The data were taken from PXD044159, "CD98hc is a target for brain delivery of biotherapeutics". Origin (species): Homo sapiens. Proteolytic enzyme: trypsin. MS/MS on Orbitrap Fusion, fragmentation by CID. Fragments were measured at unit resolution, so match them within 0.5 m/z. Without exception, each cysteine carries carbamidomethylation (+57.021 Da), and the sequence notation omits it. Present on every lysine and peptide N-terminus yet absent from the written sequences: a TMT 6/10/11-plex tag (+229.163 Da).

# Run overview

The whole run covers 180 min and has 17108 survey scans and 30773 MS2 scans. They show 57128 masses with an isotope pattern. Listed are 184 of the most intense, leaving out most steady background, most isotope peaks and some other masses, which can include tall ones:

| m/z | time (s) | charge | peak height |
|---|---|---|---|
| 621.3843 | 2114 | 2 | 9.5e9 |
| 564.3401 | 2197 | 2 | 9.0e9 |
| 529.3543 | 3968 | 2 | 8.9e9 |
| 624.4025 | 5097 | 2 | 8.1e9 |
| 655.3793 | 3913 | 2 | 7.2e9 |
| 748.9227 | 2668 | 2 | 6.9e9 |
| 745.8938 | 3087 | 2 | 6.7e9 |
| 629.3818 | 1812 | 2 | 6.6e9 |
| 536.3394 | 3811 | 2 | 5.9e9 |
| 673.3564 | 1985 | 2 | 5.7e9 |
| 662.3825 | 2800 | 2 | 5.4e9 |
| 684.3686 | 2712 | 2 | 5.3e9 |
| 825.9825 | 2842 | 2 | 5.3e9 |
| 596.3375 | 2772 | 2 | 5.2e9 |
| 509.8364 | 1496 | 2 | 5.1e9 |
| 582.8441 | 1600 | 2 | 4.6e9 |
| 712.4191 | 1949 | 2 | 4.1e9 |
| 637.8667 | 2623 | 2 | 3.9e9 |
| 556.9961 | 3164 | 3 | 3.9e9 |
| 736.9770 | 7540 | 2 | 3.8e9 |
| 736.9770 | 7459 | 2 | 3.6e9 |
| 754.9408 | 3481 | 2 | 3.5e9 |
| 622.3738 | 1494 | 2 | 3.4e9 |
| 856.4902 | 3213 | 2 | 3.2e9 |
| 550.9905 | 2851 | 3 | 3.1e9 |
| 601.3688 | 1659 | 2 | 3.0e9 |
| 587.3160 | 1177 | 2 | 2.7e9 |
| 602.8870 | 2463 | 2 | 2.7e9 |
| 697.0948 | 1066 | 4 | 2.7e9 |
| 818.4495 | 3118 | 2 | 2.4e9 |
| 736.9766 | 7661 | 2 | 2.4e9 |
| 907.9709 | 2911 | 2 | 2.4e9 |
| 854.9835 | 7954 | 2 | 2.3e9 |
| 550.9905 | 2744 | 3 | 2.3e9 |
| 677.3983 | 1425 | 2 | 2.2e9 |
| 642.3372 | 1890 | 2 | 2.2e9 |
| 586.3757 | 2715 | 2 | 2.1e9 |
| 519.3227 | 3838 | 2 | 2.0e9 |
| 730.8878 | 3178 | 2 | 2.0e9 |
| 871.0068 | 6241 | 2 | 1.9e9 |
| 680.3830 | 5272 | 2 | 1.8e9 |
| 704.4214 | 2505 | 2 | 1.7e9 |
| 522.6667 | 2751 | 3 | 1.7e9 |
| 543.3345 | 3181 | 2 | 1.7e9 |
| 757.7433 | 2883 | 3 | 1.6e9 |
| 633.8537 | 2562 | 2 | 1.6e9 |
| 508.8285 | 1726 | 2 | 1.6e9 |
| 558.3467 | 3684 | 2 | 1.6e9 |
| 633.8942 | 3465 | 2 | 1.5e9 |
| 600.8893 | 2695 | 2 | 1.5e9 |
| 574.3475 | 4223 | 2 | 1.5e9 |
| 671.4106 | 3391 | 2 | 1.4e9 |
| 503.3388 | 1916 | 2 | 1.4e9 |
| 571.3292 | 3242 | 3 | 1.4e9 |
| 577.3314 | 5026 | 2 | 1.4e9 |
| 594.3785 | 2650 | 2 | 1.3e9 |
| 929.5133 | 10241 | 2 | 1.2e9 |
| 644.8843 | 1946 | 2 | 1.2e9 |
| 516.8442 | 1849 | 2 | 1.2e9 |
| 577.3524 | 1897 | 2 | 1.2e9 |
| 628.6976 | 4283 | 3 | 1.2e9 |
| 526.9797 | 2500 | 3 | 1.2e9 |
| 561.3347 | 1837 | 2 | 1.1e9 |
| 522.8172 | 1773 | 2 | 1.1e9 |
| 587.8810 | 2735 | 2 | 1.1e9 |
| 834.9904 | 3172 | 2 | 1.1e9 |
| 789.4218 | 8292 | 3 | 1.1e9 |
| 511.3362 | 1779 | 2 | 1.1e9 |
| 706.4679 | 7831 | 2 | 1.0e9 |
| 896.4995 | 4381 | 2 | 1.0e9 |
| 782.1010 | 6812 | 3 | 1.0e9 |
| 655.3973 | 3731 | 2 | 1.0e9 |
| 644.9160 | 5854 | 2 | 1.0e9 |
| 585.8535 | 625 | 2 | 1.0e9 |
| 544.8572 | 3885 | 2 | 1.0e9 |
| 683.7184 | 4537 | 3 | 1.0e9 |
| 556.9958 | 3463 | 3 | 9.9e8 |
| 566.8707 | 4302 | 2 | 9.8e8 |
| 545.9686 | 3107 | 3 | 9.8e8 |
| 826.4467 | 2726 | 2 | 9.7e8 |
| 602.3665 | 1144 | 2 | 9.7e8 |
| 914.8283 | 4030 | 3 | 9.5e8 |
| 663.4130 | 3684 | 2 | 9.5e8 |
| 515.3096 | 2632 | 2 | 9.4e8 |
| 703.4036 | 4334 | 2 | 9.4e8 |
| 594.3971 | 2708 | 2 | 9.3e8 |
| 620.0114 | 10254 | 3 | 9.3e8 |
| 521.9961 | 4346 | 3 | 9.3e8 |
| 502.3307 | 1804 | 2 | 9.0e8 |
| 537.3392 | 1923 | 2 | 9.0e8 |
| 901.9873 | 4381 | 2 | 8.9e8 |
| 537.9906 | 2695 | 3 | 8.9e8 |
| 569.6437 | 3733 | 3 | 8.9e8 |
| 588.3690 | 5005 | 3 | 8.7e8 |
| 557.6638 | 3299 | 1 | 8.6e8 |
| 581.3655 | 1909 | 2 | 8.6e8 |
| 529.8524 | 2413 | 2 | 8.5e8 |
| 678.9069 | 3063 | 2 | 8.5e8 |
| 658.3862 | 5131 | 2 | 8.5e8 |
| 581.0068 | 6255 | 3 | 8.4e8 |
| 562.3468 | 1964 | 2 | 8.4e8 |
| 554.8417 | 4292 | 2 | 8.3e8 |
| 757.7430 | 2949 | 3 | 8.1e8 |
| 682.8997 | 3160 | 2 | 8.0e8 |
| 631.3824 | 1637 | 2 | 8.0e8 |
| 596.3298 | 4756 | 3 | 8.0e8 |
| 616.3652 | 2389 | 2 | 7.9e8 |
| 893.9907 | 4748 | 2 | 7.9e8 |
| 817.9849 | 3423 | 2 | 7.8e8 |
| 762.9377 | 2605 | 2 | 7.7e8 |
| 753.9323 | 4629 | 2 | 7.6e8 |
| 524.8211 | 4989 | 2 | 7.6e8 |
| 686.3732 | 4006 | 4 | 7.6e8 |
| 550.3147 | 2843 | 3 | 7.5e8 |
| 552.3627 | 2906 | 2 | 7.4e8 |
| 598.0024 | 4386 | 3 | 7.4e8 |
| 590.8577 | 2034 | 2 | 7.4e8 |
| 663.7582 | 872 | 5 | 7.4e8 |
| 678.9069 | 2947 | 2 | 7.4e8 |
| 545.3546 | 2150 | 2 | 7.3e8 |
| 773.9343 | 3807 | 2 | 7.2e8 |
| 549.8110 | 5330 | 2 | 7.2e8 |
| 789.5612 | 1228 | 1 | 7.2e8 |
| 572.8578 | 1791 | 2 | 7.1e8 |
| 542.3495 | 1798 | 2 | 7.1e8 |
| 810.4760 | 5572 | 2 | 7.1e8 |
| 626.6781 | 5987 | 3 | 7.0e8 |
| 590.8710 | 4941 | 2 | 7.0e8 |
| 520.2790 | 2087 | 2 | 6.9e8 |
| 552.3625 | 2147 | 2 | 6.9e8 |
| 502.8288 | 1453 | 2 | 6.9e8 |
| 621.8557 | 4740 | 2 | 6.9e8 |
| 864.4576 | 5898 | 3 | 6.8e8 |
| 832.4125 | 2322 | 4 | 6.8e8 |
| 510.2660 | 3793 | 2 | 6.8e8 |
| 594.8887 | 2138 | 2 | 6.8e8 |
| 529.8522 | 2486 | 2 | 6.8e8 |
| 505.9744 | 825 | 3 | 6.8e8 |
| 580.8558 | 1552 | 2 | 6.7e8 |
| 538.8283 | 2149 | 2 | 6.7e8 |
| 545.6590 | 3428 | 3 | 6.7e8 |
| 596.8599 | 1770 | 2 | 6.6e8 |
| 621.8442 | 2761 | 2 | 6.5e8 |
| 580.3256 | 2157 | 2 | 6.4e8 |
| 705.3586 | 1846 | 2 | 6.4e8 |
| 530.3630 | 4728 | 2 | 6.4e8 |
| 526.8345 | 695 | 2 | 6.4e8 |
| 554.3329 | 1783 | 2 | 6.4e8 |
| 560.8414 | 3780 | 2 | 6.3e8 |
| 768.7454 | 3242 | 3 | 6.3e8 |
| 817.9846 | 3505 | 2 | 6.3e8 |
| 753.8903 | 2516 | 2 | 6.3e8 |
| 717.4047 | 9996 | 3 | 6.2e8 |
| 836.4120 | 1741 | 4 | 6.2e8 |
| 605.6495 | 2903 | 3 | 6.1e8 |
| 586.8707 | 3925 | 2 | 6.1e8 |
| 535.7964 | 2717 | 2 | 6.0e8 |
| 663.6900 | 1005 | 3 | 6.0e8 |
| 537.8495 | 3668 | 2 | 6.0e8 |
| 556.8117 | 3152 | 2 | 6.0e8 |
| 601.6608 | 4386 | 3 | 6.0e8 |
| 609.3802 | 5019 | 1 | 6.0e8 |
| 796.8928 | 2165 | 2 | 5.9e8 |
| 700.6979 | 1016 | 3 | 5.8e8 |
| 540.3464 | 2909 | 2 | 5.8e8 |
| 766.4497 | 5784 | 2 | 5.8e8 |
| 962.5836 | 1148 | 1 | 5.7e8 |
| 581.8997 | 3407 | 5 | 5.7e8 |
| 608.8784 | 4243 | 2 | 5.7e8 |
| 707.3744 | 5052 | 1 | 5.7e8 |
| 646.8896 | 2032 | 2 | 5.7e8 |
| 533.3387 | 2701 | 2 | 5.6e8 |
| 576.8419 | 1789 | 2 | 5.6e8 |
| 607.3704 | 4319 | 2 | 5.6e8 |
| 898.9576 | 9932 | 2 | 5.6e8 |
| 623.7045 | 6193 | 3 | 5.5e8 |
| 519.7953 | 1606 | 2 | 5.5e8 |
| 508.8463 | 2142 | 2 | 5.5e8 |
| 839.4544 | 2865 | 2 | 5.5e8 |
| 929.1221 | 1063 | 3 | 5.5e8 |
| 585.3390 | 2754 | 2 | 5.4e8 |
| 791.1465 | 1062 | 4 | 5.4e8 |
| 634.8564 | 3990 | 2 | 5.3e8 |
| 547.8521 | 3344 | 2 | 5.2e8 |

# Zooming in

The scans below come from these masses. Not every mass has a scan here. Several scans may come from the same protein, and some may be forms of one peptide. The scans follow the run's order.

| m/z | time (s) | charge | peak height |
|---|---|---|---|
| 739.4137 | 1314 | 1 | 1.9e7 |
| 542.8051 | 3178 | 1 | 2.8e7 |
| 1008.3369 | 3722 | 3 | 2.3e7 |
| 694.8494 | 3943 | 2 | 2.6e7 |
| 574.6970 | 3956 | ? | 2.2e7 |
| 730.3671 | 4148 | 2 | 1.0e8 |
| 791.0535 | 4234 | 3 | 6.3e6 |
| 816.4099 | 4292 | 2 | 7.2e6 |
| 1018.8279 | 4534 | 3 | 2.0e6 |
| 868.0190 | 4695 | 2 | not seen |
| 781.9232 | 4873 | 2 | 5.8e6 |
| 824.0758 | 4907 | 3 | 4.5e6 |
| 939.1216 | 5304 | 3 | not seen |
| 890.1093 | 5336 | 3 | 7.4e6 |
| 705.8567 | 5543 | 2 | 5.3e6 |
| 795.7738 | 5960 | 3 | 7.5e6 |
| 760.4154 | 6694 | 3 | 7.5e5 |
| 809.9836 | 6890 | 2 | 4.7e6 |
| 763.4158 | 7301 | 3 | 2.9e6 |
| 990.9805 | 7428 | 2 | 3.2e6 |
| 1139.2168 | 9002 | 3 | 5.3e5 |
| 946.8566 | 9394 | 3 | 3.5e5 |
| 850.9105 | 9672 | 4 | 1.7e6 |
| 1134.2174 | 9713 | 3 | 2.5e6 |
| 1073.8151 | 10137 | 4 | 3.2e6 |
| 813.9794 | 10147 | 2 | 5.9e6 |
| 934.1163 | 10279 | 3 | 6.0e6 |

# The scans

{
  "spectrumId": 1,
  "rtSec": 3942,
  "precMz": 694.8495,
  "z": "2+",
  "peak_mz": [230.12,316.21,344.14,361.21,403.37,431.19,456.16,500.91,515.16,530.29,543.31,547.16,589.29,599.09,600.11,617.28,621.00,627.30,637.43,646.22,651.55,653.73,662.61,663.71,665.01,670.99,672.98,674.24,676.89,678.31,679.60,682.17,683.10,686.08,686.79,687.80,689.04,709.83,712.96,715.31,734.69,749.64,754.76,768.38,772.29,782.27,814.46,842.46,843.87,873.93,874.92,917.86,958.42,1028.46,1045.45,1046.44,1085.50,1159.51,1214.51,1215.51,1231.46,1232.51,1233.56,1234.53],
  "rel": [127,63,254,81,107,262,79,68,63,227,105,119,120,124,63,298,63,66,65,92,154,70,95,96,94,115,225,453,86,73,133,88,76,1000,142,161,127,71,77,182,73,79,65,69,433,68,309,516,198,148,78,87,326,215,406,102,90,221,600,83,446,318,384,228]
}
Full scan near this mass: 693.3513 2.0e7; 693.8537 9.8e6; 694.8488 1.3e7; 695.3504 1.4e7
Proposed sequence: NSWGPAWGER
ID confidence: almost certain
Other candidates: none close
Source protein: Tubulointerstitial nephritis antigen-like (TINAGL1, Q9GZM7)
Peak annotations: 686.08 -> precursor-H2O^2, 1214.51 -> b9, 842.46 -> b6, 674.24 -> b4, 772.29 -> y7, 1045.45 -> y9, 958.42 -> y8, 617.28 -> b3, 431.19 -> b2, 344.14 -> b1, 1028.46 -> b7, 715.31 -> y6, 589.29 -> a3, 547.16 -> y4, 1046.44 -> y9 isotope, 646.22 -> a4, 1085.50 -> b8, 1215.51 -> b9 isotope, 361.21 -> y3, 316.21 -> a1

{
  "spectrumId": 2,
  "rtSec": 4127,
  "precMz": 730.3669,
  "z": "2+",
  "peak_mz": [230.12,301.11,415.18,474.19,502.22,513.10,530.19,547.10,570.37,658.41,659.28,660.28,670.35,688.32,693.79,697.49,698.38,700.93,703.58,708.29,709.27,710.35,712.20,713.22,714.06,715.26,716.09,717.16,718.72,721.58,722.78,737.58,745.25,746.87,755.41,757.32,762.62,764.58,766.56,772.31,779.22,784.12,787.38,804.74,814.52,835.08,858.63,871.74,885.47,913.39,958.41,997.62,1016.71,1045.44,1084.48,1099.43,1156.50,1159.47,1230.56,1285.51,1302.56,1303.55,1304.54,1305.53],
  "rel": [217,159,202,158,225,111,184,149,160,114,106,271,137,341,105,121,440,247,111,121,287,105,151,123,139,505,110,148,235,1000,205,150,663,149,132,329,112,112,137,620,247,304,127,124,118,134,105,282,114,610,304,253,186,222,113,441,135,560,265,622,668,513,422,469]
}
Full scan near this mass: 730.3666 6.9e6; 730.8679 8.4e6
Relative to scan 1, the neutral mass is about 71.03 Da heavier. Recurring here: that scan's y4, y6, y7, y8 and y9. Moved by the same mass: scan 1's b1 to 415.18 (b2 here), b2 to 502.22 (b3 here), b3 to 688.32 (b4 here), b4 to 745.25 (b5 here), b6 to 913.39 (b7 here).
Proposed sequence: ANSWGPAWGER
ID confidence: almost certain
Other candidates: none close
Source protein: Tubulointerstitial nephritis antigen-like (TINAGL1, Q9GZM7)
Peak annotations: 721.58 -> precursor-H2O^2, 745.25 -> b5, 1285.51 -> b10, 772.31 -> y7, 913.39 -> b7, 1159.47 -> y10, 715.26 -> y6, 1099.43 -> b8, 688.32 -> b4, 958.41 -> y8, 660.28 -> a4, 502.22 -> b3, 1045.44 -> y9, 415.18 -> b2, 530.19 -> y4-NH3, 301.11 -> b1, 474.19 -> a3, 547.10 -> y4, 670.35 -> b4-H2O, 1156.50 -> b9, 716.09 -> y6 isotope

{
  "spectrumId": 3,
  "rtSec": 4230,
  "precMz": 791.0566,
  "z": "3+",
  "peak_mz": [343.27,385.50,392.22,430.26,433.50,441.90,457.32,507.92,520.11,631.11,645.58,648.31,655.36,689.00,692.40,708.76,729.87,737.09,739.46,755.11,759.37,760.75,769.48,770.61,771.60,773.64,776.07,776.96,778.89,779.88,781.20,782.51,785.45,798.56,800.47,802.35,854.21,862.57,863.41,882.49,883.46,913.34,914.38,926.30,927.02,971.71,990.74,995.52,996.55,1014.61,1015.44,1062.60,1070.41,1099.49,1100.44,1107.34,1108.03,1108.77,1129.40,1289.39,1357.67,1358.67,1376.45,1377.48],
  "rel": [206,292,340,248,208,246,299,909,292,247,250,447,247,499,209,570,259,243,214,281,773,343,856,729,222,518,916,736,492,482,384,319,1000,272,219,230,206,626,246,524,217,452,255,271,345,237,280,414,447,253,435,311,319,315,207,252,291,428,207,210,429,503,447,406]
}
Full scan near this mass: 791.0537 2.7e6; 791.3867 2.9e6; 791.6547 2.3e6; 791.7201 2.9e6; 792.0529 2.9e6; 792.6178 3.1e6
Proposed sequence: LSPQNLLSCDTHQQQGCR
ID confidence: almost certain
Other candidates: none close
Source protein: Tubulointerstitial nephritis antigen-like (TINAGL1, Q9GZM7)
Peak annotations: 507.92 -> y8^2, 769.48 -> b5, 862.57 -> b13^2, 882.49 -> b6, 689.00 -> y11^2, 913.34 -> y7, 1376.45 -> y11, 648.31 -> y5, 1015.44 -> y17^2, 1357.67 -> b10, 995.52 -> b7, 1377.48 -> y11 isotope, 392.22 -> y3, 1099.49 -> b17^2, 457.32 -> y7^2, 520.11 -> y4, 990.74 -> b15^2, 798.56 -> b12^2, 926.30 -> b14^2, 729.87 -> b11^2, 914.38 -> y7 isotope, 645.58 -> y10^2, 430.26 -> b2, 655.36 -> b4, 441.90 -> b6^2, 971.71 -> y16^2, 802.35 -> y13^2, 883.46 -> b6 isotope, 1289.39 -> y10, 1129.40 -> y9, 343.27 -> b1

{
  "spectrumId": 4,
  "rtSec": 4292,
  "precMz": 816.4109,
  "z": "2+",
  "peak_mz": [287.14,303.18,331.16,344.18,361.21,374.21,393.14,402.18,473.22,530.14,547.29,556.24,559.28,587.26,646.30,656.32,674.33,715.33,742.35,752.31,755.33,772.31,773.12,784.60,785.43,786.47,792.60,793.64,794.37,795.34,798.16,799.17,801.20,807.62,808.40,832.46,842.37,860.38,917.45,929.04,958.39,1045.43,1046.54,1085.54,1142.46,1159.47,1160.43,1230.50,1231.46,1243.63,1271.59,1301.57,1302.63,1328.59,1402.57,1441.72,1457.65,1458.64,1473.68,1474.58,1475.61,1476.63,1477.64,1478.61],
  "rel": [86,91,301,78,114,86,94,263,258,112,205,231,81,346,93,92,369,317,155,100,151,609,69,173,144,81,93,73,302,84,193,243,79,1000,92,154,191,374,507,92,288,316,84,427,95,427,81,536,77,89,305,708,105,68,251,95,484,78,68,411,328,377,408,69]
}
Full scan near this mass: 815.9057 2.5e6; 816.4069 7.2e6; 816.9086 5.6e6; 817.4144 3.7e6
Relative to scan 2, the neutral mass is about 172.09 Da heavier. Shared peaks include scan 2's y4, y6, y7, y8, y9 and y10. Shifted by that mass: that scan's b1 to 473.22 (b3 here), b2 to 587.26 (b4 here), b3 to 674.33 (b5 here), b4 to 860.38 (b6 here), b5 to 917.45 (b7 here).
Proposed sequence: TAANSWGPAWGER
ID confidence: almost certain
Other candidates: none close
Source protein: Tubulointerstitial nephritis antigen-like (TINAGL1, Q9GZM7)
Peak annotations: 807.62 -> precursor-H2O^2, 1301.57 -> y12, 772.31 -> y7, 1230.50 -> y11, 917.45 -> b7, 1457.65 -> b12, 1085.54 -> b9, 1159.47 -> y10, 860.38 -> b6, 674.33 -> b5, 587.26 -> b4, 715.33 -> y6, 1045.43 -> y9, 1271.59 -> b10, 331.16 -> b1, 958.39 -> y8, 402.18 -> b2, 473.22 -> b3, 547.29 -> y4, 842.37 -> b6-H2O, 755.33 -> y7-NH3, 361.21 -> y3, 530.14 -> y4-NH3, 1302.63 -> y12 isotope, 1142.46 -> y10-NH3, 646.30 -> a5, 656.32 -> b5-H2O, 303.18 -> a1, 1243.63 -> a10, 287.14 -> y2-NH3, 374.21 -> a2, 1046.54 -> y9 isotope, 1160.43 -> y10 isotope, 559.28 -> a4, 344.18 -> y3-NH3, 1458.64 -> b12 isotope, 1231.46 -> y11 isotope, 773.12 -> y7 isotope, 1328.59 -> b11

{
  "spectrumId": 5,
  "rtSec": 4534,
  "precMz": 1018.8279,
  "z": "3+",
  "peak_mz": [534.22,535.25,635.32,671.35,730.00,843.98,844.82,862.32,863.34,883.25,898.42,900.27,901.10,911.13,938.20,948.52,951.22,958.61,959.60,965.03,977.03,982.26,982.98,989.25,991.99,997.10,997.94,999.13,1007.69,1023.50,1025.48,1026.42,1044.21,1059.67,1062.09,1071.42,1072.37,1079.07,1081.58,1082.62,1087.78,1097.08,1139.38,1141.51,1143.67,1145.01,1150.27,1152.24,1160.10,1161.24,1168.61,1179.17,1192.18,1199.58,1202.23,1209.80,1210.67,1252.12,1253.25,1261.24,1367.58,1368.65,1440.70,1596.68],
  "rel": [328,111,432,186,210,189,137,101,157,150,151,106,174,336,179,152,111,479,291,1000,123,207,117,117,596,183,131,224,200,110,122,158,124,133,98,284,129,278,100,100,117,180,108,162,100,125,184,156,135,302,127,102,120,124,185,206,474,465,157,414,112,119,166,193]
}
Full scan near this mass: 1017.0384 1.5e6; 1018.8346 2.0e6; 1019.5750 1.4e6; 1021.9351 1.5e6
Proposed sequence: QATAHCPNSYVNNN[Deamidated]DIYQVTPVYR
ID confidence: about even
Other candidates: QATAHCPNSYVNNNDIYQ[Deamidated]VTPVYR (less likely); QATAHCPNSYVNN[Deamidated]NDIYQVTPVYR (less likely); QATAHCPNSYVN[Deamidated]NNDIYQVTPVYR (less likely)
Positional isomers that this scan does not fully resolve.
Source protein: Tubulointerstitial nephritis antigen-like (TINAGL1, Q9GZM7), if the peptide is right
Peak annotations for the leading candidate: 958.61 -> b15^2, 1210.67 -> b19^2, 1252.12 -> b20-H2O^2, 635.32 -> y5, 1261.24 -> b20^2, 534.22 -> y4, 1161.24 -> b18^2, 1079.07 -> y18^2, 730.00 -> b11^2, 1596.68 -> y13, 843.98 -> b13^2, 1097.08 -> b17^2, 1440.70 -> b23^2 or b11-H2O, 898.42 -> b6, 1025.48 -> y8, 1368.65 -> y11, 535.25 -> y4 isotope, 862.32 -> y7

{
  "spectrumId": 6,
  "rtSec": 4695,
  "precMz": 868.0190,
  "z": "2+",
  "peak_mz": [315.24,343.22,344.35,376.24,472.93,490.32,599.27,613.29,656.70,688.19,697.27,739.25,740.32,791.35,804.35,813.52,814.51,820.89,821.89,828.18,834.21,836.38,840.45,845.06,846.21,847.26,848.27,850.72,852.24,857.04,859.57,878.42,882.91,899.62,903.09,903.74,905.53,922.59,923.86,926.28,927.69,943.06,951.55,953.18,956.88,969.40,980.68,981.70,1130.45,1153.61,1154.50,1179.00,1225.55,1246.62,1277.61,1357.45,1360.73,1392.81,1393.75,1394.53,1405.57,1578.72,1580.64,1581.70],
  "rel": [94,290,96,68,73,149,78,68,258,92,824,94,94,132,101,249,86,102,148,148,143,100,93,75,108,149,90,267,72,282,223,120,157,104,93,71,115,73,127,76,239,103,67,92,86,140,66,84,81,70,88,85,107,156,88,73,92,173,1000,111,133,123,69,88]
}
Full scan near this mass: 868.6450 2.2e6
Proposed sequence: IPAANILGHENK
ID confidence: almost certain
Other candidates: none close
Source protein: Isovaleryl-CoA dehydrogenase, mitochondrial (IVD, P26440)
Peak annotations: 697.27 -> y11^2, 343.22 -> b1, 813.52 -> y5, 1392.81 -> y11, 490.32 -> y2, 905.53 -> b7-NH3, 315.24 -> a1, 814.51 -> y5 isotope, 922.59 -> b7, 1153.61 -> y8, 613.29 -> y9^2, 376.24 -> y1, 951.55 -> a8

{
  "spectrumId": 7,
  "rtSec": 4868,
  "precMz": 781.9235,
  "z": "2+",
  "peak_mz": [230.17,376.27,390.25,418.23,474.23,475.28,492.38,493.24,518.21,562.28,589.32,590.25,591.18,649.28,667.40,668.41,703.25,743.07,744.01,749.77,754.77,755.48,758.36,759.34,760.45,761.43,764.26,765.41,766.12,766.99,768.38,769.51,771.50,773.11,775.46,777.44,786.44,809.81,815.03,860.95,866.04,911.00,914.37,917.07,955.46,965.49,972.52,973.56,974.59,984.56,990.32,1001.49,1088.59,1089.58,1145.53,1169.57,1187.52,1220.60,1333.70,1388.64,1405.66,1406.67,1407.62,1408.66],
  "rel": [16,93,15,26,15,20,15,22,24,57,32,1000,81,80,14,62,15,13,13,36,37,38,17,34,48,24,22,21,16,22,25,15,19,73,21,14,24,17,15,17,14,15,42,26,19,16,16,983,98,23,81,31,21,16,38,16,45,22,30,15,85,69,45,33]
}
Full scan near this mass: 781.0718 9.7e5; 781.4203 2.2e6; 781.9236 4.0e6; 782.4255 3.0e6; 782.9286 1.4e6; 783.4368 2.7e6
Proposed sequence: GMGDPVQSWK
ID confidence: almost certain
Other candidates: none close
Source protein: 2'-5'-oligoadenylate synthase 3 (OAS3, Q9Y6K5)
Peak annotations: 590.25 -> b4, 973.56 -> y6, 974.59 -> y6 isotope, 376.27 -> y1, 591.18 -> b4 isotope, 649.28 -> y3, 773.11 -> precursor-H2O^2, 760.45 -> y4-NH3, 1187.52 -> b9, 914.37 -> b7, 1145.53 -> y8, 759.34 -> y4-H2O, 1001.49 -> b8, 418.23 -> b2, 768.38 -> b6-H2O, 786.44 -> b6, 761.43 -> y4-NH3 isotope, 984.56 -> b8-NH3, 1088.59 -> y7, 475.28 -> b3, 1089.58 -> y7 isotope, 769.51 -> b6-H2O isotope, 777.44 -> y4

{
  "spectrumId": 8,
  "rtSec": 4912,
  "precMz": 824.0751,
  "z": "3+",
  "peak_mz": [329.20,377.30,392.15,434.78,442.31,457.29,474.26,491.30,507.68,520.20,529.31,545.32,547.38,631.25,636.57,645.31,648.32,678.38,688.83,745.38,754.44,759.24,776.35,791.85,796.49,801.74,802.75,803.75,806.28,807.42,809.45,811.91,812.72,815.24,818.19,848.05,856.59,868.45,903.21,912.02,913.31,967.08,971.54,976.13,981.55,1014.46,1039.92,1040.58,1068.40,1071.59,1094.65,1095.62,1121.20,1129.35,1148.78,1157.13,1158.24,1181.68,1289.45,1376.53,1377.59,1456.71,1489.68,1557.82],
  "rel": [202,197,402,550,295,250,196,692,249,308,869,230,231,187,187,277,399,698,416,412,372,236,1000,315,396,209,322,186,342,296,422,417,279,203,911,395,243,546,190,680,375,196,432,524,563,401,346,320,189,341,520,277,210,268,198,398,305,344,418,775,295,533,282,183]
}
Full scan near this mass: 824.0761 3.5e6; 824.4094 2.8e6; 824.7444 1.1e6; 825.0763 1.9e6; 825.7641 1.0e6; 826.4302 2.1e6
Relative to scan 3, the neutral mass is about 99.06 Da heavier. Shared peaks include scan 3's y7^2, y8^2, y9, y10, y10^2, y11, y11^2 and y16^2. Moved by the same mass: that scan's b1 to 442.31 (b2 here), b2 to 529.31 (b3 here), b4 to 754.44 (b5 here), b5 to 868.45 (b6 here), b6 to 981.55 (b7 here).
Proposed sequence: VLSPQNLLSCDTHQQQGCR
ID confidence: almost certain
Other candidates: none close
Source protein: Tubulointerstitial nephritis antigen-like (TINAGL1, Q9GZM7)
Peak annotations: 776.35 -> y6, 818.19 -> precursor-H2O^3, 529.31 -> b3, 1376.53 -> y11, 912.02 -> b14^2, 981.55 -> b7, 868.45 -> b6, 1456.71 -> b11, 976.13 -> b15^2, 1094.65 -> b8, 971.54 -> y16^2, 1289.45 -> y10, 688.83 -> y11^2, 745.38 -> y12^2, 392.15 -> y3, 1014.46 -> y8, 648.32 -> y5, 848.05 -> b13^2, 913.31 -> y7, 754.44 -> b5, 1039.92 -> b16^2, 1181.68 -> b9, 1071.59 -> y18^2, 520.20 -> y4, 442.31 -> b2, 1377.59 -> y11 isotope, 1489.68 -> y12, 645.31 -> y10^2, 1095.62 -> b8 isotope, 1129.35 -> y9, 457.29 -> y7^2, 507.68 -> y8^2, 759.24 -> y6-NH3, 801.74 -> y13^2, 329.20 -> b1, 1148.78 -> b18^2, 377.30 -> y9^3, 967.08 -> b15-H2O^2, 903.21 -> b14-H2O^2, 1068.40 -> b17^2, 631.25 -> y5-NH3, 1557.82 -> b12

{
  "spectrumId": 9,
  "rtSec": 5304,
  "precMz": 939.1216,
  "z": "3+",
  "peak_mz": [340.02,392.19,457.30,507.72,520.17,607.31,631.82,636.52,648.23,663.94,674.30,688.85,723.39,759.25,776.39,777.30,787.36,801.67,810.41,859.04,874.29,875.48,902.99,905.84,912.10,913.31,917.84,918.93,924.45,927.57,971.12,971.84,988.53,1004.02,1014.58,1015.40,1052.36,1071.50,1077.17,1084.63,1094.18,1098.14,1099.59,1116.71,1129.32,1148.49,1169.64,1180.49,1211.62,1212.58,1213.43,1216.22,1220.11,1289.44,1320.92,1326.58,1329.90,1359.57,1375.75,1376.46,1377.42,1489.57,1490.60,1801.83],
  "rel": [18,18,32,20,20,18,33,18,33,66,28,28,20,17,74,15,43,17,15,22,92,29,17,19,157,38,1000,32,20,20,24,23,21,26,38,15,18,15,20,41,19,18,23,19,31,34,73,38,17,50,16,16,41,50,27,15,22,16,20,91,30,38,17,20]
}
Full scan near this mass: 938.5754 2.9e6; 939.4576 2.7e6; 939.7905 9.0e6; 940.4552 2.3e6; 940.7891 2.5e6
Against scan 8, this peptide measures about 345.14 Da heavier. Shared peaks include scan 8's y7^2, y8^2, y9, y10, y11, y11^2, y12 and y16^2. Moved by the same mass: that scan's b1 to 674.30 (b4 here), b2 to 787.36 (b5 here), b3 to 874.29 (b6 here), b5 to 1099.59 (b8 here), b11 to 1801.83 (b14 here).
Proposed sequence: M[Oxidation]TPVLSPQNLLSCDTHQQQGCR
ID confidence: highly likely
Other candidates: MTP[Oxidation]VLSPQNLLSCDTHQQQGCR (less likely)
Positional isomers that this scan does not fully resolve.
Source protein: Tubulointerstitial nephritis antigen-like (TINAGL1, Q9GZM7)
Peak annotations for the leading candidate: 874.29 -> b6, 1376.46 -> y11, 776.39 -> y6, 1169.64 -> y20^2, 1289.44 -> y10, 1212.58 -> b19^2, 787.36 -> b5, 1220.11 -> y21^2, 1084.63 -> b17^2, 1489.57 -> y12, 1148.49 -> b18^2, 648.23 -> y5, 457.30 -> y7^2, 1129.32 -> y9, 1377.42 -> y11 isotope, 875.48 -> b6 isotope, 688.85 -> y11^2, 674.30 -> b4, 1320.92 -> b21^2, 1099.59 -> b8, 971.84 -> y16^2, 859.04 -> y14^2, 507.72 -> y8^2, 1801.83 -> b14, 520.17 -> y4, 1490.60 -> y12 isotope, 777.30 -> y6 isotope

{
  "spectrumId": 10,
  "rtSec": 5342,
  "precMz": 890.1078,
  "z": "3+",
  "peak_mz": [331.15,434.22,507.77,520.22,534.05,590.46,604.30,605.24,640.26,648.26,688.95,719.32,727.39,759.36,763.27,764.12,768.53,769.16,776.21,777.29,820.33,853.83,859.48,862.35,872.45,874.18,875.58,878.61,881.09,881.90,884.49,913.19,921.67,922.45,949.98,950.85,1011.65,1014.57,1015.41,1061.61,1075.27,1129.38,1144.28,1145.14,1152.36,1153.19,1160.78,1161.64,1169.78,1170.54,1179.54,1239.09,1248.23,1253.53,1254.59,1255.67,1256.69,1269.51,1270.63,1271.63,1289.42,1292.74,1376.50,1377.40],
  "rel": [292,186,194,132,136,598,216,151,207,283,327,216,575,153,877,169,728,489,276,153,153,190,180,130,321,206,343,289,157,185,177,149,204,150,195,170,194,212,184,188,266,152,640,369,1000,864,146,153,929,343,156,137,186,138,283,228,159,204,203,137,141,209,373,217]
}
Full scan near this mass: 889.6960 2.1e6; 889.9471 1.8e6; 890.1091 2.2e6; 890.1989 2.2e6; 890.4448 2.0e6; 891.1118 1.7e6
Compared with scan 8, the neutral mass is about 198.10 Da heavier. The peaks in common include scan 8's y4, y5, y6, y8^2, y9, y10, y11 and y11^2. Shifted by that mass, divided by the ion's charge: scan 8's b2 to 640.26 (b4 here), b3 to 727.39 (b5 here), b7 to 1179.54 (b9 here), b8 to 1292.74 (b10 here), b15^2 to 1075.27 (b17^2 here).
Proposed sequence: TPVLSPQNLLSCDTHQQQGCR
ID confidence: almost certain
Other candidates: none close
Source protein: Tubulointerstitial nephritis antigen-like (TINAGL1, Q9GZM7)
Peak annotations: 1169.78 -> y20^2, 590.46 -> b9^2, 727.39 -> b5, 1376.50 -> y11, 688.95 -> y11^2, 331.15 -> b1, 878.61 -> b14^2, 648.26 -> y5, 776.21 -> y6, 1075.27 -> b17^2, 1377.40 -> y11 isotope, 1292.74 -> b10, 640.26 -> b4, 507.77 -> y8^2, 1179.54 -> b9, 1161.64 -> b9-H2O, 777.29 -> y6 isotope, 1129.38 -> y9, 1289.42 -> y10, 520.22 -> y4

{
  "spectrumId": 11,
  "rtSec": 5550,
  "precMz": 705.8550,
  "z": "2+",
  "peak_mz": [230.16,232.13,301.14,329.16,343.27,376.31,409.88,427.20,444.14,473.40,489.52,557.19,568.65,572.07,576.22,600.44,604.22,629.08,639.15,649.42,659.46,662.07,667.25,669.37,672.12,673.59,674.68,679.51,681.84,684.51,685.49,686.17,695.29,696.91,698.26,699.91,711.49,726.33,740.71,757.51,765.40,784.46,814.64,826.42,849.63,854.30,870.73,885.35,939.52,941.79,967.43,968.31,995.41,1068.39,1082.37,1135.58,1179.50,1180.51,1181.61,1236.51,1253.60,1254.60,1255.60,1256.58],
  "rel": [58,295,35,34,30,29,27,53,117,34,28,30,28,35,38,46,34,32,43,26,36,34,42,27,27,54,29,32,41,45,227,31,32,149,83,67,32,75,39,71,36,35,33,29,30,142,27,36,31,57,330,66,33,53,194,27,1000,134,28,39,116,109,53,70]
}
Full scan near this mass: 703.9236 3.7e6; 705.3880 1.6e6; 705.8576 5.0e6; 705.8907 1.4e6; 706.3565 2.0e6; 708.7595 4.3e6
Proposed sequence: VSCMFIPDGR
ID confidence: almost certain
Other candidates: none close
Source protein: Thioredoxin-interacting protein (TXNIP, Q9H3M7)
Peak annotations: 1179.50 -> b8, 967.43 -> b6, 232.13 -> y2, 1082.37 -> y9, 696.91 -> precursor-H2O^2, 854.30 -> b5, 1180.51 -> b8 isotope, 444.14 -> y4, 968.31 -> b6 isotope, 427.20 -> y4-NH3, 1236.51 -> b9, 576.22 -> b3, 301.14 -> a1, 329.16 -> b1, 995.41 -> y8, 557.19 -> y5

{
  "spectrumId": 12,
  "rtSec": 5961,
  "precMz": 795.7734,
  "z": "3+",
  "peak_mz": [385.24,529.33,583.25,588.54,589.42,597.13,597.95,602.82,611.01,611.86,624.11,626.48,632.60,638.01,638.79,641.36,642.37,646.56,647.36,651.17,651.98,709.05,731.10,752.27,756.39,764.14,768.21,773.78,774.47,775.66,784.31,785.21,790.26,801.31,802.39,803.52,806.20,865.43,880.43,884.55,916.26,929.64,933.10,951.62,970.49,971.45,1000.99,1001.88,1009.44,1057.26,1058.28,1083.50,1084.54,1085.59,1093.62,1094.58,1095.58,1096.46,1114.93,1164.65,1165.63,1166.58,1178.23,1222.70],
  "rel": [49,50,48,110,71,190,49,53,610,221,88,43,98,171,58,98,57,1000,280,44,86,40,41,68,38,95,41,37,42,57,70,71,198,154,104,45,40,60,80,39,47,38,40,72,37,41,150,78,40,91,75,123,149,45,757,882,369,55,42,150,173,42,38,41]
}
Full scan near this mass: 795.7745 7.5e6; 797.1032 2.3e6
Proposed sequence: N[Deamidated]LALCPANHAPLQEAAVIPR
ID confidence: less likely
Other candidates: NLALCPANHAPLQ[Deamidated]EAAVIPR (less likely); NLALCPAN[Deamidated]HAPLQEAAVIPR (less likely)
Positional isomers that this scan does not fully resolve.
Source protein: Junction plakoglobin (JUP, P14923), if the peptide is right
Peak annotations for the leading candidate: 646.56 -> b10^2, 1093.62 -> y10, 1164.65 -> y11, 1000.99 -> b17^2, 1084.54 -> b8, 880.43 -> b14^2, 951.62 -> b16^2, 865.43 -> y8-H2O, 529.33 -> b3, 385.24 -> y3, 1085.59 -> b8 isotope, 626.48 -> y6, 970.49 -> b7

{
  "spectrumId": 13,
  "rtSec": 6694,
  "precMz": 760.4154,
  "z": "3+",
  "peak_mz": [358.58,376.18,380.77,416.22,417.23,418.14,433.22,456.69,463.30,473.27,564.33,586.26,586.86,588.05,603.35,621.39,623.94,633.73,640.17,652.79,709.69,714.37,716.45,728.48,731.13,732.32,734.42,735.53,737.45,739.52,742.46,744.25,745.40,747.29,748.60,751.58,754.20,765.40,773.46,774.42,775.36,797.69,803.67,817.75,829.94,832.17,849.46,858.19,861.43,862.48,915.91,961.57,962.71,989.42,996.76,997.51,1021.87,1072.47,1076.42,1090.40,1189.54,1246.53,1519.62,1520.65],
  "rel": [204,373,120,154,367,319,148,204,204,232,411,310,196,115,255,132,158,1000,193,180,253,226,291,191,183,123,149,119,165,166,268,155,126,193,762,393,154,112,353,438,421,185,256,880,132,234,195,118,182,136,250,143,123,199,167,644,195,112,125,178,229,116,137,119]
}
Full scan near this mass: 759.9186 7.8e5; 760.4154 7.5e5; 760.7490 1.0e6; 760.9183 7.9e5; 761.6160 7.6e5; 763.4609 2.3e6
Proposed sequence: GSTLSQWSLGN[Deamidated]GTPVTSK
ID confidence: highly likely
Other candidates: none close
Source protein: Endoplasmic reticulum metallopeptidase 1 (ERMP1, Q7Z2K6)
Peak annotations: 997.51 -> y17^2, 564.33 -> y3, 751.58 -> b13-H2O^2, 376.18 -> y1, 586.26 -> b9-H2O^2, 742.46 -> y5-H2O, 709.69 -> b12^2, 1189.54 -> b9, 463.30 -> y2, 989.42 -> b7, 849.46 -> b15-H2O^2, 861.43 -> y6, 1090.40 -> y9, 623.94 -> b10^2, 1519.62 -> b13, 1076.42 -> b8, 380.77 -> y5^2, 1520.65 -> b13 isotope, 1246.53 -> b10

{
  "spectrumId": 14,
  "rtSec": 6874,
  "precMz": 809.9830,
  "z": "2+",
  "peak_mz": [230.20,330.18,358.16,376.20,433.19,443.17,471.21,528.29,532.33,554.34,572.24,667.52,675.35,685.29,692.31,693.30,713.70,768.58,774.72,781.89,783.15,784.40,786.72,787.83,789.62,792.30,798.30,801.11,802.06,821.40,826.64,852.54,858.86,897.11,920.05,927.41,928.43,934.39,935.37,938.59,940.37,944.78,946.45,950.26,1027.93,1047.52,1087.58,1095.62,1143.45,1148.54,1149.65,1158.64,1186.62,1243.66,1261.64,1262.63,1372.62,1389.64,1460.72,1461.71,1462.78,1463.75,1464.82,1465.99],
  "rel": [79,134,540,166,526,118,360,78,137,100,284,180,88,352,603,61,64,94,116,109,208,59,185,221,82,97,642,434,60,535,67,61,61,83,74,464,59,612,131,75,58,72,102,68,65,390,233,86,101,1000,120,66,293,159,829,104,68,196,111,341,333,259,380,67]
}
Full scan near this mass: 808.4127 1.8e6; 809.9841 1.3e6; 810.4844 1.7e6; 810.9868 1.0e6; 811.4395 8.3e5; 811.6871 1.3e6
Proposed sequence: QITLLECVGK
ID confidence: almost certain
Other candidates: none close
Source protein: Activin receptor type-1 (ACVR1, Q04771)
Peak annotations: 1148.54 -> y8, 1261.64 -> y9, 798.30 -> b5, 934.39 -> y6, 692.31 -> y4, 358.16 -> b1, 821.40 -> y5, 433.19 -> y2, 927.41 -> b6, 801.11 -> precursor-H2O^2, 1047.52 -> y7, 471.21 -> b2, 685.29 -> b4, 1186.62 -> b8, 572.24 -> b3, 1087.58 -> b7, 376.20 -> y1, 1243.66 -> b9 or y9-H2O, 532.33 -> y3, 330.18 -> a1, 935.37 -> y6 isotope, 1149.65 -> y8 isotope, 443.17 -> a2, 1262.63 -> y9 isotope, 554.34 -> b3-H2O, 675.35 -> y4-NH3, 1158.64 -> a8, 693.30 -> y4 isotope, 928.43 -> b6 isotope

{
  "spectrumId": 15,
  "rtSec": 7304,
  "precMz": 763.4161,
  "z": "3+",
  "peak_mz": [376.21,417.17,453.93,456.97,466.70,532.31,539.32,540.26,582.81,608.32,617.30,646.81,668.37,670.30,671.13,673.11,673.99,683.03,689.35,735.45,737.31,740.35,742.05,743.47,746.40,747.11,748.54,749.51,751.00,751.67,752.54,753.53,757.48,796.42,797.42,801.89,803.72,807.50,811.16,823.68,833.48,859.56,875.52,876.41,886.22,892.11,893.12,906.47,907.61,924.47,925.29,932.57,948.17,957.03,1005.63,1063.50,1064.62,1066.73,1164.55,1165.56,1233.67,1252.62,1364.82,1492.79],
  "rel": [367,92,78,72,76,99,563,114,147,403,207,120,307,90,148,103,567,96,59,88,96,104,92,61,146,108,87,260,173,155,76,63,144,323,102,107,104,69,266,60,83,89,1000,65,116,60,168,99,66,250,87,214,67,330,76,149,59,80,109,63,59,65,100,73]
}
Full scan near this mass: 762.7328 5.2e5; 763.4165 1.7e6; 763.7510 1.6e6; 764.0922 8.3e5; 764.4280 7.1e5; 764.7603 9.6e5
Proposed sequence: LAQQYVMTSLQQEYK
ID confidence: almost certain
Other candidates: none close
Source protein: Focal adhesion kinase 1 (PTK2, Q05397)
Peak annotations: 875.52 -> b13^2, 673.99 -> b10-H2O^2, 539.32 -> y2, 376.21 -> y1, 957.03 -> b14^2, 796.42 -> y4, 668.37 -> y3, 811.16 -> b12^2, 924.47 -> y5, 932.57 -> b6, 617.30 -> b9-H2O^2, 1063.50 -> b7, 582.81 -> b8^2, 757.48 -> precursor-H2O^3, 540.26 -> y2 isotope, 1164.55 -> b8, 747.11 -> b11^2, 797.42 -> y4 isotope, 1364.82 -> b10, 532.31 -> b7^2, 906.47 -> y5-H2O, 683.03 -> b10^2, 417.17 -> b5^2, 925.29 -> y5 isotope, 833.48 -> b5, 1492.79 -> b11, 948.17 -> b14-H2O^2, 907.61 -> y5-H2O isotope, 1165.56 -> b8 isotope, 1064.62 -> b7 isotope, 1233.67 -> b9-H2O

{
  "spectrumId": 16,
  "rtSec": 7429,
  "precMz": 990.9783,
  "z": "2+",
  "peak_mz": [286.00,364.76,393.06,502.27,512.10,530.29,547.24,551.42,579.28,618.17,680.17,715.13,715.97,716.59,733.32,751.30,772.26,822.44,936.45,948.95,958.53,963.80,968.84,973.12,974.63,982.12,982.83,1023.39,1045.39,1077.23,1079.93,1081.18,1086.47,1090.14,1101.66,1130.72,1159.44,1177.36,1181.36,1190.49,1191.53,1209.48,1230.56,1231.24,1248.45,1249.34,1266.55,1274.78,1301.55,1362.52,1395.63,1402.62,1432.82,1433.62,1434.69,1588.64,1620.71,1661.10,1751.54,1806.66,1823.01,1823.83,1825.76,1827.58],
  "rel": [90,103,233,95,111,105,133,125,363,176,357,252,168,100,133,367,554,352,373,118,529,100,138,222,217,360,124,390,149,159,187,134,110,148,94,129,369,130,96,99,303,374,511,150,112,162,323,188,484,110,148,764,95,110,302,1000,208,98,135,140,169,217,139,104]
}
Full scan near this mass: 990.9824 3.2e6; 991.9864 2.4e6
Relative to scan 4, the neutral mass is about 349.13 Da heavier. The peaks in common include that scan's y4, y7, y8, y9, y10, y11 and y12. Shifted by that mass: scan 4's b1 to 680.17 (b3 here), b2 to 751.30 (b4 here), b3 to 822.44 (b5 here), b4 to 936.45 (b6 here), b5 to 1023.39 (b7 here).
Proposed sequence: YWTAANSWGPAWGER
ID confidence: almost certain
Other candidates: none close
Source protein: Tubulointerstitial nephritis antigen-like (TINAGL1, Q9GZM7)
Peak annotations: 1588.64 -> y14, 1402.62 -> y13, 772.26 -> y7, 958.53 -> y8, 1230.56 -> y11, 1301.55 -> y12, 1023.39 -> b7, 1209.48 -> b8, 936.45 -> b6, 1159.44 -> y10, 751.30 -> b4, 579.28 -> b2, 982.12 -> precursor-H2O^2, 680.17 -> b3, 822.44 -> b5, 1266.55 -> b9, 1191.53 -> b8-H2O, 1434.69 -> b11, 393.06 -> b1, 1620.71 -> b12, 618.17 -> y5, 1045.39 -> y9, 1806.66 -> b14, 547.24 -> y4, 733.32 -> b4-H2O, 1248.45 -> b9-H2O, 286.00 -> y2-H2O

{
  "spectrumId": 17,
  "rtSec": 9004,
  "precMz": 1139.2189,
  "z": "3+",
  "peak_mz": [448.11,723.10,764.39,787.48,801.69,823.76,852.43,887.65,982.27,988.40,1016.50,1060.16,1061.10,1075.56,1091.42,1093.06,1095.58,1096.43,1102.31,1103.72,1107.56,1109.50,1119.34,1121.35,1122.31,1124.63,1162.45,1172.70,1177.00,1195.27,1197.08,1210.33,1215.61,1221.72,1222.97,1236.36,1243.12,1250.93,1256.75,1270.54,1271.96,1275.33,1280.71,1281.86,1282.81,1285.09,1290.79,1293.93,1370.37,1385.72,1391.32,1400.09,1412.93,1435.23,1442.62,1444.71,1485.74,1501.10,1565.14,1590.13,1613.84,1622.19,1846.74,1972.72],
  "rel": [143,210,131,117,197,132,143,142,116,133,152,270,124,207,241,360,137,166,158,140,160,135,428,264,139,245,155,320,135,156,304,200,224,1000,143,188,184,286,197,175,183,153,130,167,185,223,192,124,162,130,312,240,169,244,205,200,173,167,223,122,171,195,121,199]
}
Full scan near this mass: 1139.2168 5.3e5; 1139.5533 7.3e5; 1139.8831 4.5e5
Proposed sequence: WPNLIHEPLDQGNCAGSW[Oxidation]AFSTAAVASDR
ID confidence: less likely
Other candidates: none close
Source protein: Tubulointerstitial nephritis antigen-like (TINAGL1, Q9GZM7), if the peptide is right
Peak annotations: 1119.34 -> b7, 1060.16 -> b17^2, 1435.23 -> b24^2, 1400.09 -> b23^2, 723.10 -> b10^2, 1444.71 -> b10, 1270.54 -> b20^2, 1501.10 -> y28^2, 1016.50 -> b16^2, 448.11 -> y4, 1095.58 -> y11, 988.40 -> b15^2

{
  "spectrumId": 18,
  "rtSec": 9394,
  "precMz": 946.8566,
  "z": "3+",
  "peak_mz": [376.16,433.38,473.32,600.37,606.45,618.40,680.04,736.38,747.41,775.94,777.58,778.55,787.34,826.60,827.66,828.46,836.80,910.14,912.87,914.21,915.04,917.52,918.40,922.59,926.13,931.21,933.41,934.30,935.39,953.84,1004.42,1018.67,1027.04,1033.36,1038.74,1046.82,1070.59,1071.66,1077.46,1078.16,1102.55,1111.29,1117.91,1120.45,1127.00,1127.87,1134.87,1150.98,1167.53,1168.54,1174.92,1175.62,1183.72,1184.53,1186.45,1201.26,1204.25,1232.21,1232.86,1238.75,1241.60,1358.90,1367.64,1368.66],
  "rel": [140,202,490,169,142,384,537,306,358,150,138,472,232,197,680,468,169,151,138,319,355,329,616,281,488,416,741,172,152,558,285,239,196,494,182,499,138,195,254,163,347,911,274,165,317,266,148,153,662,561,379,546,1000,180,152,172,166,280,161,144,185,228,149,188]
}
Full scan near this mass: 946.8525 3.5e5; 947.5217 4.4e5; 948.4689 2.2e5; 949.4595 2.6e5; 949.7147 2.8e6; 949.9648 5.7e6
Proposed sequence: GSLPPQHGLELLTVYAWEQGGK
ID confidence: almost certain
Other candidates: none close
Source protein: 2'-5'-oligoadenylate synthase 3 (OAS3, Q9Y6K5)
Peak annotations: 1111.29 -> b18^2, 933.41 -> y6, 1167.53 -> y8, 918.40 -> y14^2 or b15^2, 1168.54 -> y8 isotope, 953.84 -> b16^2, 1175.62 -> b19^2, 680.04 -> b11^2, 1046.82 -> b17^2, 618.40 -> y4, 747.41 -> y5, 736.38 -> b12^2, 1004.42 -> y7, 1232.21 -> b21^2, 787.34 -> b13^2, 1358.90 -> b11, 433.38 -> y2, 934.30 -> y6 isotope, 836.80 -> b14^2, 600.37 -> y4-H2O, 1367.64 -> y10, 376.16 -> y1, 1070.59 -> y17-H2O^2

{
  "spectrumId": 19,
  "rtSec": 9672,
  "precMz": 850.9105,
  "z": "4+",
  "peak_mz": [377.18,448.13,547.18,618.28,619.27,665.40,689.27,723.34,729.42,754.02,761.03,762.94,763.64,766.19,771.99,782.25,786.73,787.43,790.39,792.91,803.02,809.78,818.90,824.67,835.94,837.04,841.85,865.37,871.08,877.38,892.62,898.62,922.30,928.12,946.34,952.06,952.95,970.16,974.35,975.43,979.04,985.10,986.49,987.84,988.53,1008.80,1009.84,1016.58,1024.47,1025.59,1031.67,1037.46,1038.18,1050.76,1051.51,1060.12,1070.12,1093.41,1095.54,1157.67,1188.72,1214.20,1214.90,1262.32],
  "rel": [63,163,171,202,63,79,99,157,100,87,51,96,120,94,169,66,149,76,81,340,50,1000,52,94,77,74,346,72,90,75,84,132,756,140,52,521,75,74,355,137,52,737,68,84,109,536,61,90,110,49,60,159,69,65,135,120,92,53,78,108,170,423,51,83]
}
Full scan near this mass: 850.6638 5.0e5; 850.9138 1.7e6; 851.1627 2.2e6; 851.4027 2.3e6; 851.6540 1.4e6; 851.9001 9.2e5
Proposed sequence: WPNLIHEPLDQGN[Deamidated]CAGSWAFSTAAVASDR
ID confidence: less likely
Other candidates: WPNLIHEPLDQ[Deamidated]GNCAGSWAFSTAAVASDR (less likely); WPN[Deamidated]LIHEPLDQGNCAGSWAFSTAAVASDR (less likely); WPNLIHEPLDQGNCAGSWAFSTAAVASDR as its M+1 isotope (less likely)
Source protein: Tubulointerstitial nephritis antigen-like (TINAGL1, Q9GZM7)
Peak annotations for the leading candidate: 618.28 -> y6, 547.18 -> y5, 448.13 -> y4, 723.34 -> b4-NH3 or b10^2, 786.73 -> b11^2, 1051.51 -> b17-H2O^2, 1024.47 -> y10, 988.53 -> b15^2, 689.27 -> y7, 790.39 -> y8, 665.40 -> b9^2, 1095.54 -> y11, 877.38 -> y9, 377.18 -> y3, 619.27 -> y6 isotope, 979.04 -> y19^2, 1025.59 -> y10 isotope

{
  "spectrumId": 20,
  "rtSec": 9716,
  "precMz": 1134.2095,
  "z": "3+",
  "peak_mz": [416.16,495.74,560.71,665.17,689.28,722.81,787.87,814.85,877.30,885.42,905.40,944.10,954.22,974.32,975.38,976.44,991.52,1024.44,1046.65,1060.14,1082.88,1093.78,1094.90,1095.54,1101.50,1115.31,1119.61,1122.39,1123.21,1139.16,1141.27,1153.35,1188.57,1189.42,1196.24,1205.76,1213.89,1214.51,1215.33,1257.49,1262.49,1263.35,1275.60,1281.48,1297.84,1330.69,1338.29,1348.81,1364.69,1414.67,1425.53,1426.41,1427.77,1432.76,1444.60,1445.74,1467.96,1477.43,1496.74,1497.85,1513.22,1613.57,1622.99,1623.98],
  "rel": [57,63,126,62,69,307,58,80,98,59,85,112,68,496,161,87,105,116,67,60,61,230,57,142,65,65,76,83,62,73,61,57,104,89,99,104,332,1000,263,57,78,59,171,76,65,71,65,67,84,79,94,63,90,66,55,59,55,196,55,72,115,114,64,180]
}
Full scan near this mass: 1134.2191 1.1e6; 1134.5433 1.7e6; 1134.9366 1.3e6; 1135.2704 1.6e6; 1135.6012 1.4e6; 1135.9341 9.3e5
Proposed sequence: WPNLIHEPLDQ[Deamidated]GNCAGSWAFSTAAVASDR
ID confidence: about even
Other candidates: WPNLIHEPLDQGN[Deamidated]CAGSWAFSTAAVASDR (less likely); WPNLIHEPLDQGNCAGSWAFSTAAVASDR as its M+1 isotope (less likely); WPN[Deamidated]LIHEPLDQGNCAGSWAFSTAAVASDR (less likely)
Source protein: Tubulointerstitial nephritis antigen-like (TINAGL1, Q9GZM7)
Peak annotations for the leading candidate: 722.81 -> b10^2, 1477.43 -> b25^2, 1095.54 -> y11, 560.71 -> b7^2, 1024.44 -> y10, 1513.22 -> b26^2, 1613.57 -> b28^2 or b12-NH3, 944.10 -> b14-H2O^2, 1205.76 -> y23^2, 1188.57 -> a8, 877.30 -> y9, 1425.53 -> y14, 1427.77 -> b24^2 or b10-NH3, 905.40 -> y18-H2O^2, 1262.49 -> b20^2, 1119.61 -> b7, 1281.48 -> y12, 689.28 -> y7, 1101.50 -> b7-H2O, 495.74 -> b6^2, 1426.41 -> y14 isotope, 416.16 -> b1, 1496.74 -> y15

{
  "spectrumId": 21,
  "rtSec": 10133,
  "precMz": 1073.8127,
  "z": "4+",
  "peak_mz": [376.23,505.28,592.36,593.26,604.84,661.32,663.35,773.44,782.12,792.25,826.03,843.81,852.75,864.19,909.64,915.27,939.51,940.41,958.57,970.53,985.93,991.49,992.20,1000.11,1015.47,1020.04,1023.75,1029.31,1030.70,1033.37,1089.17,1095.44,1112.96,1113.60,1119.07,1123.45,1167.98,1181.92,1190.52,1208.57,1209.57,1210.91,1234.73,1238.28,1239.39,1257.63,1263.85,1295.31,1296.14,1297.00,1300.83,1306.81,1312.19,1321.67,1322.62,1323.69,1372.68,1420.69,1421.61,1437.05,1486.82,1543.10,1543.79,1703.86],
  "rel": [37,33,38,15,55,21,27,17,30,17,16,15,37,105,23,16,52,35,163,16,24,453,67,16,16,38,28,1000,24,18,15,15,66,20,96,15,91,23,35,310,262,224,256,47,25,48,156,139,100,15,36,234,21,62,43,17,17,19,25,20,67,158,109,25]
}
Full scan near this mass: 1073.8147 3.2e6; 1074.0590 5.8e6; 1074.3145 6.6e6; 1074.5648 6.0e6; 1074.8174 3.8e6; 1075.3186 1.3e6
Proposed sequence: LGTIRPSSSVMNM[Oxidation]HEIYTVLNPGEVLPTAFEASEK
ID confidence: about even
Other candidates: LGTIRPSSSVM[Oxidation]NMHEIYTVLNPGEVLPTAFEASEK (about even)
Positional isomers that this scan does not fully resolve.
Source protein: Tubulointerstitial nephritis antigen-like (TINAGL1, Q9GZM7)
Peak annotations for the leading candidate: 1029.31 -> b26^3, 991.49 -> b25^3, 1208.57 -> y9, 1209.57 -> y9 isotope, 1234.73 -> b32^3, 1210.91 -> b31^3, 958.57 -> b24^3, 1543.10 -> b26^2, 1295.31 -> b21^2, 864.19 -> b21^3, 1167.98 -> b30^3, 1321.67 -> y10, 604.84 -> y9^2, 939.51 -> y6, 1238.28 -> b20^2, 1322.62 -> y10 isotope, 592.36 -> y3, 376.23 -> y1, 1190.52 -> y9-H2O, 940.41 -> y6 isotope, 505.28 -> y2, 663.35 -> y4, 1703.86 -> y14, 1181.92 -> b19^2, 661.32 -> y10^2, 1113.60 -> y28^3, 593.26 -> y3 isotope

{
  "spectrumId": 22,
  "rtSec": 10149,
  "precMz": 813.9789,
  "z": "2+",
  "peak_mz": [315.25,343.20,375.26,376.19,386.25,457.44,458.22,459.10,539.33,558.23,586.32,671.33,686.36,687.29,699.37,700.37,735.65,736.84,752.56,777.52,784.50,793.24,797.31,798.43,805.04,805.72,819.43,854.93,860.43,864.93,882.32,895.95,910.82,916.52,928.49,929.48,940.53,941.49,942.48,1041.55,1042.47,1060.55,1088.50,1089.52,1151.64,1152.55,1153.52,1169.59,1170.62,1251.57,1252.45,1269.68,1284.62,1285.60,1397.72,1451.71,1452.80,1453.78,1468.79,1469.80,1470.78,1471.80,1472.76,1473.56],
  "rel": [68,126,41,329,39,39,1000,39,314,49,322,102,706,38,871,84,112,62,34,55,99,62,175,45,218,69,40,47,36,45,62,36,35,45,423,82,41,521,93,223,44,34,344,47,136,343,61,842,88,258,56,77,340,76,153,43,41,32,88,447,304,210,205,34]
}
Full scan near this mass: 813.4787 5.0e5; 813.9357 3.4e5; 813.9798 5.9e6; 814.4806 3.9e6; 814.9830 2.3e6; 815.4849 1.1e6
Proposed sequence: LDQLIEFYK
ID confidence: almost certain
Other candidates: none close
Source protein: Phosphatidylinositol 3,4,5-trisphosphate 5-phosphatase 1 (INPP5D, Q92835)
Peak annotations: 458.22 -> b2, 699.37 -> b4, 1169.59 -> y7, 686.36 -> y3, 941.49 -> b6, 928.49 -> y5, 1088.50 -> b7, 1152.55 -> y7-NH3, 1284.62 -> y8, 376.19 -> y1, 586.32 -> b3, 539.33 -> y2, 1251.57 -> b8, 1041.55 -> y6, 805.04 -> precursor-H2O^2, 797.31 -> y4-H2O, 1151.64 -> y7-H2O, 343.20 -> b1, 671.33 -> a4, 784.50 -> a5, 942.48 -> b6 isotope, 1170.62 -> y7 isotope, 700.37 -> b4 isotope, 929.48 -> y5 isotope, 1285.60 -> y8 isotope, 315.25 -> a1, 1153.52 -> y7-NH3 isotope, 1252.45 -> b8 isotope, 558.23 -> a3, 1089.52 -> b7 isotope, 1042.47 -> y6 isotope, 459.10 -> b2 isotope, 687.29 -> y3 isotope, 1060.55 -> a7

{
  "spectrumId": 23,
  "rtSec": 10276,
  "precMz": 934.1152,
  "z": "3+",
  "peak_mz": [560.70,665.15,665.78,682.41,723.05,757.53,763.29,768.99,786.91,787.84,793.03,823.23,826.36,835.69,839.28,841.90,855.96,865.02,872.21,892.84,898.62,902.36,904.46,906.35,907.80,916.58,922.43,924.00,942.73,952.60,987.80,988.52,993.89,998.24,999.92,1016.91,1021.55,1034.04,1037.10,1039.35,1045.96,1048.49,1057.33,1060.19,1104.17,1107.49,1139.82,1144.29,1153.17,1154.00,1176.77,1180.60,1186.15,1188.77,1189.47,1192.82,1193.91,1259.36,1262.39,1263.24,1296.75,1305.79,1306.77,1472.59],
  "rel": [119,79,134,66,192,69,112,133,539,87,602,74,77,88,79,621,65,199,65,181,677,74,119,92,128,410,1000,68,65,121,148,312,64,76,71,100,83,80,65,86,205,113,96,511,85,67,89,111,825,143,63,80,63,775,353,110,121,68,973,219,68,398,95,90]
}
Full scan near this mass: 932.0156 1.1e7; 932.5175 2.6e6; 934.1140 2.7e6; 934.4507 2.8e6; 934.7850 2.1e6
Proposed sequence: WPNLIHEPLDQGNCAGSWAFSTA
ID confidence: almost certain
Other candidates: none close
Source protein: Tubulointerstitial nephritis antigen-like (TINAGL1, Q9GZM7)
Peak annotations: 1262.39 -> b20^2, 1153.17 -> b18^2, 1188.77 -> b19^2, 786.91 -> b11^2, 1060.19 -> b17^2, 1305.79 -> b21^2, 723.05 -> b10^2, 987.80 -> b15^2, 665.78 -> b9^2, 952.60 -> b14^2, 560.70 -> b7^2, 1144.29 -> b18-H2O^2 or y21^2, 1016.91 -> b16^2, 1057.33 -> y10, 1039.35 -> y10-H2O, 826.36 -> y8, 1296.75 -> b21-H2O^2, 682.41 -> y6

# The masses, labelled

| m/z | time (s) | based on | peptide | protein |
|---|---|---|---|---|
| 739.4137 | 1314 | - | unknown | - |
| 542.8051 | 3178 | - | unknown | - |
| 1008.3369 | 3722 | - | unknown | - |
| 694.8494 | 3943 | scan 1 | NSWGPAWGER | TINAGL1 |
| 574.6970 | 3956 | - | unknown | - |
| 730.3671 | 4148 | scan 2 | ANSWGPAWGER | TINAGL1 |
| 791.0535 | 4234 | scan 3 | LSPQNLLSCDTHQQQGCR | TINAGL1 |
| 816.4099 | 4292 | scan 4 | TAANSWGPAWGER | TINAGL1 |
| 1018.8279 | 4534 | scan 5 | QATAHCPNSYVNNN[Deamidated]DIYQVTPVYR (only a guess) | TINAGL1, if the peptide is right |
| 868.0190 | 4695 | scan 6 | IPAANILGHENK | IVD |
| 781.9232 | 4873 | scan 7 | GMGDPVQSWK | OAS3 |
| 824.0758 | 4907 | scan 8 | VLSPQNLLSCDTHQQQGCR | TINAGL1 |
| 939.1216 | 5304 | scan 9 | M[Oxidation]TPVLSPQNLLSCDTHQQQGCR (site uncertain) | TINAGL1 |
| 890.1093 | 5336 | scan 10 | TPVLSPQNLLSCDTHQQQGCR | TINAGL1 |
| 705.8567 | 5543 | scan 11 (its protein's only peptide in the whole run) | VSCMFIPDGR | TXNIP (rests on one peptide) |
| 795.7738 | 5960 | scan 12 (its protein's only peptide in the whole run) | N[Deamidated]LALCPANHAPLQEAAVIPR (only a guess) | JUP, if the peptide is right (rests on one peptide) |
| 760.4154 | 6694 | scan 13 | GSTLSQWSLGN[Deamidated]GTPVTSK | ERMP1 |
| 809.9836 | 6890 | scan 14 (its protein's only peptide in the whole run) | QITLLECVGK | ACVR1 (rests on one peptide) |
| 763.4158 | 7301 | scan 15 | LAQQYVMTSLQQEYK | PTK2 |
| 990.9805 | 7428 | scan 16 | YWTAANSWGPAWGER | TINAGL1 |
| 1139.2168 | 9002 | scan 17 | WPNLIHEPLDQGNCAGSW[Oxidation]AFSTAAVASDR (only a guess) | TINAGL1, if the peptide is right |
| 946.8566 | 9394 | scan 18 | GSLPPQHGLELLTVYAWEQGGK | OAS3 |
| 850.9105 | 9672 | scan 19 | WPNLIHEPLDQGN[Deamidated]CAGSWAFSTAAVASDR (modification uncertain) | TINAGL1 |
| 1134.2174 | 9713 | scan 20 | WPNLIHEPLDQ[Deamidated]GNCAGSWAFSTAAVASDR (modification uncertain) | TINAGL1 |
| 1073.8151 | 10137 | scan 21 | LGTIRPSSSVMNM[Oxidation]HEIYTVLNPGEVLPTAFEASEK (site uncertain) | TINAGL1 |
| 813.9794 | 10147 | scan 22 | LDQLIEFYK | INPP5D |
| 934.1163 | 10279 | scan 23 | WPNLIHEPLDQGNCAGSWAFSTA | TINAGL1 |

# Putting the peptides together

- Scans 1, 2, 3, 4, 8, 9, 10, 16, 19, 20, 21 and 23: 11 peptides of Tubulointerstitial nephritis antigen-like (TINAGL1, Q9GZM7). These scans cover residues 178-241, 250-271 and 420-434 of its 467 residues. Scans 5 and 17 may belong here too.
- Scans 7 and 18: 2 peptides of 2'-5'-oligoadenylate synthase 3 (OAS3, Q9Y6K5). These scans cover residues 332-341 and 964-985 of its 1087 residues.